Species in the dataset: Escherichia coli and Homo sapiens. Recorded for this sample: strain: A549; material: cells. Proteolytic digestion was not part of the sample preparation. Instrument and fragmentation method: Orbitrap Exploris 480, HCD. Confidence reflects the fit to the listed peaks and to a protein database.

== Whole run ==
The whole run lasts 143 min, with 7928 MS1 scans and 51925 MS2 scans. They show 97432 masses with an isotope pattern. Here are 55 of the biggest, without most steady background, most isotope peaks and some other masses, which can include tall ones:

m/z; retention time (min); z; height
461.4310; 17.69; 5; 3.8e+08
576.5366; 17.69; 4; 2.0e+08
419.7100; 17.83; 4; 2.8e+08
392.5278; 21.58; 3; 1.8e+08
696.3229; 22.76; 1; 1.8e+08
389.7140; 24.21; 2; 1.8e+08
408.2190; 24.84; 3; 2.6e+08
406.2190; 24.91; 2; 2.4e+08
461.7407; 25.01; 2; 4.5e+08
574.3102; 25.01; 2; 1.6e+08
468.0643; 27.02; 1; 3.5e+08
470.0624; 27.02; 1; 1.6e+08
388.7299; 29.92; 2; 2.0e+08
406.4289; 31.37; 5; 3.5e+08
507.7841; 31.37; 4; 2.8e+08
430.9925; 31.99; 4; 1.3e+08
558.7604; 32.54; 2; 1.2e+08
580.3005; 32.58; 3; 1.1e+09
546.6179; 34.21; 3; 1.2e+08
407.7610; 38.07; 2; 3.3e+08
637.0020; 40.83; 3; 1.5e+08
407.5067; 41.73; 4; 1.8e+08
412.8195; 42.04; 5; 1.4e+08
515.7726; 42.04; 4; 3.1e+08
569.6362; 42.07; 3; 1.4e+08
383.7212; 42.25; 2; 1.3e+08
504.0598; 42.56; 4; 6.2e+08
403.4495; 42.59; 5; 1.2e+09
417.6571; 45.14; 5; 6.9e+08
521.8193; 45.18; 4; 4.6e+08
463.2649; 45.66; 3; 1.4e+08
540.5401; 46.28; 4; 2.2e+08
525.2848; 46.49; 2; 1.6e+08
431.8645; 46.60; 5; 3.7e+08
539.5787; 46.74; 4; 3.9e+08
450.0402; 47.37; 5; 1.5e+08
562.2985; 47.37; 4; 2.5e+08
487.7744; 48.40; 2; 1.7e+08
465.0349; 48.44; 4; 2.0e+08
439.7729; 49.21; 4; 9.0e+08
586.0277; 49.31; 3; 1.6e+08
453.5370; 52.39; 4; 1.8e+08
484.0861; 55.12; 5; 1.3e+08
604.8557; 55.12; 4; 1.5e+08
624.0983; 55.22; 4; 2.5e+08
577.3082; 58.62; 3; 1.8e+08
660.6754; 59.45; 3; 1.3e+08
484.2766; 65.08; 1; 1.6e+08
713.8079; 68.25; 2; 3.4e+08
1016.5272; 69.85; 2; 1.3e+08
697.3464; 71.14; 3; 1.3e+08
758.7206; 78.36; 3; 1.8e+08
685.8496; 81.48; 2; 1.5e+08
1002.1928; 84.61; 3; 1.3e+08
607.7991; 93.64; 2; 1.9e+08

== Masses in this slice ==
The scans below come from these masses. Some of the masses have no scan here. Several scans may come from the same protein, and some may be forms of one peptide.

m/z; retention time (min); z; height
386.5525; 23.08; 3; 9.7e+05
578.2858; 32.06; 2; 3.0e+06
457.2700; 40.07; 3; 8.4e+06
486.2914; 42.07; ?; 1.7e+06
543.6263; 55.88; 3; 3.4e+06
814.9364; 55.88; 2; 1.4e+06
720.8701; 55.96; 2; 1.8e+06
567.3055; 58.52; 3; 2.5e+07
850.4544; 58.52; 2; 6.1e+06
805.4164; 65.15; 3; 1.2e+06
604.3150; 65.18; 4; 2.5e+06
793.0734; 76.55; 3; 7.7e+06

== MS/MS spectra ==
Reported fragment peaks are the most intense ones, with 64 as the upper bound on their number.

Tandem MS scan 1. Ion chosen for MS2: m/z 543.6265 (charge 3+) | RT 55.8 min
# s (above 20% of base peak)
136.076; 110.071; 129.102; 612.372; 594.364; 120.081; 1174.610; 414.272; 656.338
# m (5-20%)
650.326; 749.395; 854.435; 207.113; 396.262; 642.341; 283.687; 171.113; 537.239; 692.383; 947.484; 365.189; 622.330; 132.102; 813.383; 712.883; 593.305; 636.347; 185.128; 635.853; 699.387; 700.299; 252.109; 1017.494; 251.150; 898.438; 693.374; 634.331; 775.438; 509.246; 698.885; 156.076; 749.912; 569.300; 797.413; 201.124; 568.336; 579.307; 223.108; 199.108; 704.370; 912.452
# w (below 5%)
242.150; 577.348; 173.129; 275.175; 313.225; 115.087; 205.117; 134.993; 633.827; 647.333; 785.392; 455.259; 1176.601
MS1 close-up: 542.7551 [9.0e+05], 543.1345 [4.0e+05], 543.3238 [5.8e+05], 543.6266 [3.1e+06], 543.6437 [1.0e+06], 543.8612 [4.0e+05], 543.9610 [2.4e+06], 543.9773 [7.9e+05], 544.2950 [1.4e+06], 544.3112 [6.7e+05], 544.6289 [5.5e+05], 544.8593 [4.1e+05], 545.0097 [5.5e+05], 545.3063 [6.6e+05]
What each peak is: H immonium 110.071 | Y immonium 136.076 | int TP-CO 171.113 | int LA 185.128 | int TP 199.108 | y2 205.117 | int HL 251.150 | int NH 252.109 | b3 313.225 | b4-H2O 396.262 | b4 414.272 | y4 455.259 | y9++ 509.246 | y5 569.300 | b11-NH3++ 579.307 | b6-H2O 594.364 | b6 612.372 | b12-H2O++ 647.333 | y12-NH3++ 650.326 | b12++ 656.338 | b13-NH3++ 704.370 | b13++ 712.883 | b7 775.438 | y7 797.413 | y8 854.435 | b9 947.484 | y9 1017.494 | b11 1174.610
Top candidate: KLATPTYGDLNHLVS
ID confidence: 99%
Runners-up: nothing close

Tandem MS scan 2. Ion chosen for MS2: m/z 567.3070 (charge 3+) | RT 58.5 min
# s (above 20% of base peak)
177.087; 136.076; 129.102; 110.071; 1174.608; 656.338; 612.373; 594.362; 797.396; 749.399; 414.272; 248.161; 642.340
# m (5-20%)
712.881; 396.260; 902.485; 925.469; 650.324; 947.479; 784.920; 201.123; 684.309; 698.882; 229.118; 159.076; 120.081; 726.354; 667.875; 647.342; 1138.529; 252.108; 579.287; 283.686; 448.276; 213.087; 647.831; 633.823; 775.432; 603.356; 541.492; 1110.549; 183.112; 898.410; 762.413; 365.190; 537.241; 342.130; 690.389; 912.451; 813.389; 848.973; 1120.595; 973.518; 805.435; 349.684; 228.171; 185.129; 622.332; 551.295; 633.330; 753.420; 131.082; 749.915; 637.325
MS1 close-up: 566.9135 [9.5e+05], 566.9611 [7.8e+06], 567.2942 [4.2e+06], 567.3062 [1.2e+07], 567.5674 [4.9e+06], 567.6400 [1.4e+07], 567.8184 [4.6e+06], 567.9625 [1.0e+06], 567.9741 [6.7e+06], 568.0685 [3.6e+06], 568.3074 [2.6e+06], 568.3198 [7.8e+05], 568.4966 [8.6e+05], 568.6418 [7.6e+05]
Compared with scan 1, this peptide measures about 71.04 Da heavier. The peaks in common include scan 1's b4, b6, b7, b9, b11, b12++ and b13++. Moved by the same mass: scan 1's y8 to 925.469 (y9 here).
What each peak is: H immonium 110.071 | Y immonium 136.076 | y2-H2O 159.076 | y2 177.087 | int LA 185.129 | int NH 252.108 | int LNH 365.190 | b4-H2O 396.260 | b4 414.272 | b11-NH3++ 579.287 | b6-H2O 594.362 | b6 612.373 | y6-H2O 622.332 | b12-NH3++ 647.831 | b12++ 656.338 | b13++ 712.881 | y7 753.420 | b14++ 762.413 | b7 775.432 | y9 925.469 | b9 947.479 | b11 1174.608
Top candidate: KLATPTYGDLNHLVSA
ID confidence: 99%
Runners-up: nothing close
Another precursor seems to contribute: LDVNHFAPDELTVKT/3 at m/z 566.96, with b2 229.118 | y2 248.161 | y4 448.276 | b6 726.354 | b7 797.396 | y8 902.485 | y9 973.518

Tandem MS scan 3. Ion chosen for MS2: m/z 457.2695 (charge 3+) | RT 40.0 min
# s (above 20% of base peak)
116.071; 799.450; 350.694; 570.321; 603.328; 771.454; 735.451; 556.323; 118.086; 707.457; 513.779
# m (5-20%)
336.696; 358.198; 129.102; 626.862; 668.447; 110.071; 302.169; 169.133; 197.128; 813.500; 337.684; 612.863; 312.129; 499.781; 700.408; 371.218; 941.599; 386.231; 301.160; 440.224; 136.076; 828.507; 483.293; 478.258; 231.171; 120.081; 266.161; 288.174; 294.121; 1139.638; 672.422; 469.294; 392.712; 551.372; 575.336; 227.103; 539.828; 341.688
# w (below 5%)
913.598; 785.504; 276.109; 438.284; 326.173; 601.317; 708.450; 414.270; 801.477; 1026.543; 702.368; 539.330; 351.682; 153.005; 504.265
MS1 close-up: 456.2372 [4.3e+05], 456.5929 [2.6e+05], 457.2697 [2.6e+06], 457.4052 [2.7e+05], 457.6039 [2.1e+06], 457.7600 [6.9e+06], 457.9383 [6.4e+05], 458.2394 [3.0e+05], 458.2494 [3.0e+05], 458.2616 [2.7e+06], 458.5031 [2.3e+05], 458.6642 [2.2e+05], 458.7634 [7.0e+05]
What each peak is: H immonium 110.071 | y1 118.086 | Y immonium 136.076 | y2 231.171 | b3-H2O 294.121 | b3 312.129 | b6++ 351.682 | int PRAI 438.284 | b4 440.224 | b8++ 478.258 | b9++ 513.779 | b10++ 570.321 | b11++ 626.862 | y6 668.447 | b6 702.368 | b9 1026.543 | b10 1139.638
Top candidate: SSHKYVPRAILV
ID confidence: 99%
Runners-up: nothing close

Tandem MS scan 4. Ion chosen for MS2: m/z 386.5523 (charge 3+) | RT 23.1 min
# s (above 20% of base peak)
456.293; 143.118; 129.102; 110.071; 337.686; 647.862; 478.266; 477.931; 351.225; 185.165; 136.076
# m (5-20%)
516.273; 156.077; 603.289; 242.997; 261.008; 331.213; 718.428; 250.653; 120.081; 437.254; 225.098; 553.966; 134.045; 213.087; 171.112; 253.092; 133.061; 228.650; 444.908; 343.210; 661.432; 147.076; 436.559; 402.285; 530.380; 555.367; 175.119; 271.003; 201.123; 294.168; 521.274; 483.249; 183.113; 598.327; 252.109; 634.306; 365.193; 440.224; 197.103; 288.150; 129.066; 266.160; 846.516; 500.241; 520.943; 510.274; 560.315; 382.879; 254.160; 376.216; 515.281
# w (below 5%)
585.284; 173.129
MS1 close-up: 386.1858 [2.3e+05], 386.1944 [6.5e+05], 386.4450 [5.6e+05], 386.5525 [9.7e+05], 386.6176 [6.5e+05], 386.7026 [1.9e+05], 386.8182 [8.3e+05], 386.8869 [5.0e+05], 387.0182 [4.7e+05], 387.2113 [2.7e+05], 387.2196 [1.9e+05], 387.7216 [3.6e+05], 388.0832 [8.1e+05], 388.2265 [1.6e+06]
Compared with scan 3, this peptide measures about 212.15 Da lighter. Recurring here: that scan's b4 and b8++. Shifted by that mass: that scan's y6 to 456.293 (y4 here).
What each peak is: H immonium 110.071 | Y immonium 136.076 | a2 147.076 | y4++ 228.650 | b4 440.224 | y4 456.293 | b8++ 478.266 | y5 555.367 | b5-H2O 585.284 | b5 603.289 | y6 718.428 | y7 846.516
Top candidate: SSHKYVPRAI
ID confidence: 99%
Runners-up: nothing close

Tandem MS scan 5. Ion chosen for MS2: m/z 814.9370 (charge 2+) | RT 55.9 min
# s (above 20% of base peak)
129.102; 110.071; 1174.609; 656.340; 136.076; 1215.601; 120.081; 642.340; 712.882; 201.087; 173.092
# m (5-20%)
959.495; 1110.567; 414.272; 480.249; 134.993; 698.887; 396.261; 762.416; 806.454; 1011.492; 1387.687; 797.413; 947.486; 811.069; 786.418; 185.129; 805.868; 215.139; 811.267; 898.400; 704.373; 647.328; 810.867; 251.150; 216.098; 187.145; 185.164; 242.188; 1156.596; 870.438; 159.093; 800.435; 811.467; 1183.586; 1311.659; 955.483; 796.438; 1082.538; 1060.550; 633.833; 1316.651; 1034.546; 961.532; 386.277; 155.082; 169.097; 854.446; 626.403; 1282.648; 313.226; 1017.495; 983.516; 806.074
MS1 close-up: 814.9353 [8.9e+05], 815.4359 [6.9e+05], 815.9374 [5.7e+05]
Same neutral mass as scan 1, in a different charge state and at about the same time. Shared peaks include that scan's b4, b9, b11, b12++, b13++, y7, y8 and y9.
What each peak is: H immonium 110.071 | Y immonium 136.076 | int AT-H2O 155.082 | int AT 173.092 | int LA 185.129 | b2 242.188 | int HL 251.150 | b3 313.226 | a4 386.277 | b4-H2O 396.261 | b4 414.272 | b12-H2O++ 647.328 | b12++ 656.340 | b13-NH3++ 704.373 | b13++ 712.882 | b14++ 762.416 | y7 797.413 | y8 854.446 | b9 947.486 | y9 1017.495 | b11-H2O 1156.596 | b11 1174.609 | y11 1215.601 | b12 1311.659 | y12 1316.651 | y13 1387.687
Top candidate: KLATPTYGDLNHLVS
ID confidence: 99%
Runners-up: nothing close

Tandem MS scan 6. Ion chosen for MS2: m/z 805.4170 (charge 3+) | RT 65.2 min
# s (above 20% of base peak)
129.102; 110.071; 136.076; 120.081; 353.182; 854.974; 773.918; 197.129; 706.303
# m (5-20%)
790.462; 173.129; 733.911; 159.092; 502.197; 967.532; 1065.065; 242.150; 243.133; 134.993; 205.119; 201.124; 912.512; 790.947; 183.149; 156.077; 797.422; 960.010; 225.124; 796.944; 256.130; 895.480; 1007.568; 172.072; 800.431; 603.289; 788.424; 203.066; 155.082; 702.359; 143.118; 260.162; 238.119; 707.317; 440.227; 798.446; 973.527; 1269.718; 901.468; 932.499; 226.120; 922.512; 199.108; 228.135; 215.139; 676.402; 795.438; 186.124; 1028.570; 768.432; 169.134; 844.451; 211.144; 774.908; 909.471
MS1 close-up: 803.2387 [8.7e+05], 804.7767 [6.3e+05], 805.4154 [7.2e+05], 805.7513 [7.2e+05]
What each peak is: H immonium 110.071 | Y immonium 136.076 | y2 205.119 | int PGT-H2O 238.119 | int PGT 256.130 | b4 440.227 | int PGTMD 502.197 | b5 603.289 | b12++ 676.402 | b6 702.359 | y7 706.303 | b13++ 733.911 | b14++ 790.462 | b15++ 854.974 | b18-H2O++ 973.527
Top candidate: SSHKYVPRAILVDLEPGTMDSV
ID confidence: 90%
Runners-up: nothing close

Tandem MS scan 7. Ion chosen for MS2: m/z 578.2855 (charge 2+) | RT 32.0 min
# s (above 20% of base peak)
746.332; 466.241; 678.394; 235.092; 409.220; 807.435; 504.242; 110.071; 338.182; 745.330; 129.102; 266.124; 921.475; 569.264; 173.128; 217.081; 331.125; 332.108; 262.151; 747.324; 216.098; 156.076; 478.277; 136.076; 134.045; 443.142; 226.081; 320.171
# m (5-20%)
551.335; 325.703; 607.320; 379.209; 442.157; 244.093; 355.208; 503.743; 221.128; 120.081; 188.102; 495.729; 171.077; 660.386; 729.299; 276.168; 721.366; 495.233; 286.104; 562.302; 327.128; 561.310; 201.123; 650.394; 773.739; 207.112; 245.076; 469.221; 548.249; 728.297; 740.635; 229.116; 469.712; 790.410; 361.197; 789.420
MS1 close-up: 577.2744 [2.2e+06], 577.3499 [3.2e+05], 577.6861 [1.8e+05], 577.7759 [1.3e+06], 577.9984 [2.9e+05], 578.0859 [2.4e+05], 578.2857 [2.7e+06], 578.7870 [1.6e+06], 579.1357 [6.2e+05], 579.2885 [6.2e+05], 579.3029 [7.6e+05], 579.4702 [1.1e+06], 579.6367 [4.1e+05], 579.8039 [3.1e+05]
What each peak is: H immonium 110.071 | y1 134.045 | a2 173.128 | int NT-CO 188.102 | b2 201.123 | int NT 216.098 | y2-H2O 217.081 | int EN-H2O 226.081 | int VE 229.116 | y2 235.092 | int EN 244.093 | int HQ 266.124 | b3-H2O 320.171 | y3-H2O 331.125 | y3-NH3 332.108 | b3 338.182 | int IHQ 379.209 | b4 466.241 | y8-H2O++ 469.221 | y8-NH3++ 469.712 | int HQLV 478.277 | b5-H2O 561.310 | b5-NH3 562.302 | a6 650.394 | b6-H2O 660.386 | b6 678.394 | b7-H2O 789.420 | b7-NH3 790.410 | b7 807.435 | b8 921.475
Top candidate: SIHQLVENTD
ID confidence: 99%
Runners-up: nothing close

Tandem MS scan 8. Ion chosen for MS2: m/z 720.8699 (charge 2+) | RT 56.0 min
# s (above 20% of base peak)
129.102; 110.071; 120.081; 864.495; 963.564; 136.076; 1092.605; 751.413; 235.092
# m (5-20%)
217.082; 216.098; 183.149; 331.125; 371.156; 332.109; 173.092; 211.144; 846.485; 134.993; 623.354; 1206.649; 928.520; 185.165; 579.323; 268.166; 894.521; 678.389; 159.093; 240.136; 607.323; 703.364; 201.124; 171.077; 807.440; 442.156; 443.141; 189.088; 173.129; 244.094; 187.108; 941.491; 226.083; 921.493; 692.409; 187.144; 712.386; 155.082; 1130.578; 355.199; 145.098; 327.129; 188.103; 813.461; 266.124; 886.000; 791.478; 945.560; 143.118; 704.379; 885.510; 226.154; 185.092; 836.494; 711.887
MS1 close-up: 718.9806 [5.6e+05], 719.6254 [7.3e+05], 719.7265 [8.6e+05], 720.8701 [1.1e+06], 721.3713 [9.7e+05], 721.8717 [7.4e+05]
Relative to scan 7, this peptide measures about 285.17 Da heavier. Recurring here: that scan's y2. Shifted by that mass: scan 7's b3 to 623.354 (b6 here), b4 to 751.413 (b7 here), b6 to 963.564 (b9 here), b7 to 1092.605 (b10 here), b8 to 1206.649 (b11 here).
What each peak is: H immonium 110.071 | a2 145.098 | b2-H2O 155.082 | b2 173.092 | y2-H2O 217.082 | y2 235.092 | b3-H2O 268.166 | y3-H2O 331.125 | y3-NH3 332.109 | b4-H2O 355.199 | b6 623.354 | b7 751.413 | b8-H2O 846.485 | b8 864.495 | b9-H2O 945.560 | b9 963.564 | b10 1092.605 | b11 1206.649
Top candidate: ATLSIHQLVENTD
ID confidence: 99%
Runners-up: nothing close

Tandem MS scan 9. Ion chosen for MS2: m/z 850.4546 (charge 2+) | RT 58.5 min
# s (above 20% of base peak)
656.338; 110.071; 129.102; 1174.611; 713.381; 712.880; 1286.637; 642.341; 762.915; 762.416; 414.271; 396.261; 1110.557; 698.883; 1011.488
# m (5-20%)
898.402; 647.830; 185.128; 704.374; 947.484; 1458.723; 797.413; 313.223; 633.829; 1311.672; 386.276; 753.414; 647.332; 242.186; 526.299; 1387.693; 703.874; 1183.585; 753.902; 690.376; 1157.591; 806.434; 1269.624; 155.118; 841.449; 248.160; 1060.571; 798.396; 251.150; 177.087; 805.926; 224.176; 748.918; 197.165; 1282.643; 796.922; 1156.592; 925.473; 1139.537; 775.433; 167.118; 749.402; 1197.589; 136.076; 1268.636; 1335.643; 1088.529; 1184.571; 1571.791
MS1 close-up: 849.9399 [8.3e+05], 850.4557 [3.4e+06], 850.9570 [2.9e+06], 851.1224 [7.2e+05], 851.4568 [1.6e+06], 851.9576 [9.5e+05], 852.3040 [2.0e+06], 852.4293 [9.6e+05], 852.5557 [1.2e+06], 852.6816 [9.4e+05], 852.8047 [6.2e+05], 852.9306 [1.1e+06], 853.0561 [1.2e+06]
The same neutral mass as scan 2, at another charge and at about the same time. Recurring here: that scan's b7, b9, b11, b12++, b13++, b14++, y2 and y9.
What each peak is: H immonium 110.071 | Y immonium 136.076 | y2 177.087 | int LA 185.128 | b2-H2O 224.176 | b2 242.186 | int HL 251.150 | b3 313.223 | a4 386.276 | b4-H2O 396.261 | b4 414.271 | y5 526.299 | b12-H2O++ 647.332 | b12-NH3++ 647.830 | b12++ 656.338 | b13-H2O++ 703.874 | b13-H2O++ isotope 704.374 | b13++ 712.880 | b13++ isotope 713.381 | b14-NH3++ 753.902 | b14++ 762.416 | b14++ isotope 762.915 | b7 775.433 | b15-H2O++ 796.922 | b15-NH3++ 797.413 | b15++ 805.926 | b15++ isotope 806.434 | parent-H2O++ 841.449 | y9 925.473 | b9 947.484 | b10 1060.571 | y10 1088.529 | b11-H2O 1156.592 | b11-NH3 1157.591 | b11 1174.611 | y12-H2O 1268.636 | y12 1286.637 | b12 1311.672 | y13 1387.693 | y14 1458.723
Top candidate: KLATPTYGDLNHLVSA
ID confidence: 99%
Runners-up: nothing close

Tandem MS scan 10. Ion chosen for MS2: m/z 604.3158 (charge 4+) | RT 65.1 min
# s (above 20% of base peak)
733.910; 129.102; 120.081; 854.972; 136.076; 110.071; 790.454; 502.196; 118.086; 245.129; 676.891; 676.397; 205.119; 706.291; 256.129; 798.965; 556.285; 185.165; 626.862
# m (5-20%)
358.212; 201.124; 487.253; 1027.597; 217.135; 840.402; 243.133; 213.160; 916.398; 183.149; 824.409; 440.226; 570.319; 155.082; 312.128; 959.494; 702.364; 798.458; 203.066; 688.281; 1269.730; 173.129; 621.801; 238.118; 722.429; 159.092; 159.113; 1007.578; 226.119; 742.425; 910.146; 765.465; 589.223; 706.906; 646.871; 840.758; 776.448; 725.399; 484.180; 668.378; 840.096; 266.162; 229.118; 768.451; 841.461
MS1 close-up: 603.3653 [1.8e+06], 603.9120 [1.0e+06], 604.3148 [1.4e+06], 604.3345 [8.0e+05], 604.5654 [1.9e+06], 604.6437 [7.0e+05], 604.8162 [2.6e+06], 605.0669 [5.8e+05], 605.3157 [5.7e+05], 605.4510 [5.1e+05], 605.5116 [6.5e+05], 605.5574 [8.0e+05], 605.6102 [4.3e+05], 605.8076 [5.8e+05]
Same neutral mass as scan 6, at another charge and at about the same time. The peaks in common include scan 6's b4, b6, b12++, b13++, b14++, b15++ and y2.
What each peak is: H immonium 110.071 | y1 118.086 | Y immonium 136.076 | y2 205.119 | int PGT-H2O 238.118 | int PGT 256.129 | b3 312.128 | b4 440.226 | int PGTMD 502.196 | b10++ 570.319 | b11++ 626.862 | b12++ 676.397 | b6 702.364 | b13-NH3++ 725.399 | b13++ 733.910 | b14++ 790.454 | b15++ 854.972
Top candidate: SSHKYVPRAILVDLEPGTMDSV
ID confidence: 99%
Runners-up: nothing close

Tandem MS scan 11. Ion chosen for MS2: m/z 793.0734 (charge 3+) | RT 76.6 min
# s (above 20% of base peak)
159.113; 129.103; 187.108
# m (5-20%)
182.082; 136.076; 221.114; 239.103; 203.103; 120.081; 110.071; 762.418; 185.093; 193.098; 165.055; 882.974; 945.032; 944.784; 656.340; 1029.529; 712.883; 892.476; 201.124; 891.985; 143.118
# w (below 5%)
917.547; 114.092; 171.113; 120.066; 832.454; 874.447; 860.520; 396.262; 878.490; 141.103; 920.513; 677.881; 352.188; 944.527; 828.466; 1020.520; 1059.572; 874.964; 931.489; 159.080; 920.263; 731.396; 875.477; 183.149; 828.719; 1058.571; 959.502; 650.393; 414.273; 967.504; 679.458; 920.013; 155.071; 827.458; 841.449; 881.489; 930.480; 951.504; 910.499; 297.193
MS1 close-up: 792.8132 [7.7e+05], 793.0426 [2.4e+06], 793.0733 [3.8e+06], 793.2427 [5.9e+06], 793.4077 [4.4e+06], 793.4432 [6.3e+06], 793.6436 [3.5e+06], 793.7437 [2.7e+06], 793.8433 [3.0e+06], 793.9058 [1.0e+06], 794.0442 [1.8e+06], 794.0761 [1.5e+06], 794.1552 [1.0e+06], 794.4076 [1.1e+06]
Compared with scan 2, the neutral mass is about 677.30 Da heavier. The peaks in common include scan 2's b4, b12++, b13++ and b14++.
What each peak is: H immonium 110.071 | y1 120.066 | Y immonium 136.076 | y2-H2O 203.103 | y2 221.114 | b4-H2O 396.262 | b4 414.273 | b12++ 656.340 | b13++ 712.883 | b14++ 762.418 | b8 832.454 | b16++ 841.449 | b17-H2O++ 882.974 | b20-H2O++ 1020.520 | b20++ 1029.529
Top candidate: KLATPTYGDLNHLVSATMSGVTT
ID confidence: 90%
Runners-up: nothing close

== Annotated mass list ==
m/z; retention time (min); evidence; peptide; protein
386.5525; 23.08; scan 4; SSHKYVPRAI; TUBB3
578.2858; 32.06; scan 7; SIHQLVENTD; TUBB3
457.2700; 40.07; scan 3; SSHKYVPRAILV; TUBB3
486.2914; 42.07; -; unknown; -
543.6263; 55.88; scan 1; KLATPTYGDLNHLVS; TUBB3
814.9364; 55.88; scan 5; KLATPTYGDLNHLVS; TUBB3
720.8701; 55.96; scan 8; ATLSIHQLVENTD; TUBB3
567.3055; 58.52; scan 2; KLATPTYGDLNHLVSA; TUBB3
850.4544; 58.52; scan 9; KLATPTYGDLNHLVSA; TUBB3
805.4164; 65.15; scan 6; SSHKYVPRAILVDLEPGTMDSV; TUBB3
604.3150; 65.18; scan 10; SSHKYVPRAILVDLEPGTMDSV; TUBB3
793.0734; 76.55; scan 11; KLATPTYGDLNHLVSATMSGVTT; TUBB3

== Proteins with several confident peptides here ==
- Scans 1, 2, 3, 4, 5, 6, 7, 8, 9, 10 and 11: 8 peptides of Tubulin beta-3 chain (TUBB3, Q13509). These scans cover residues 55-76, 185-197 and 216-238 of its 450 residues.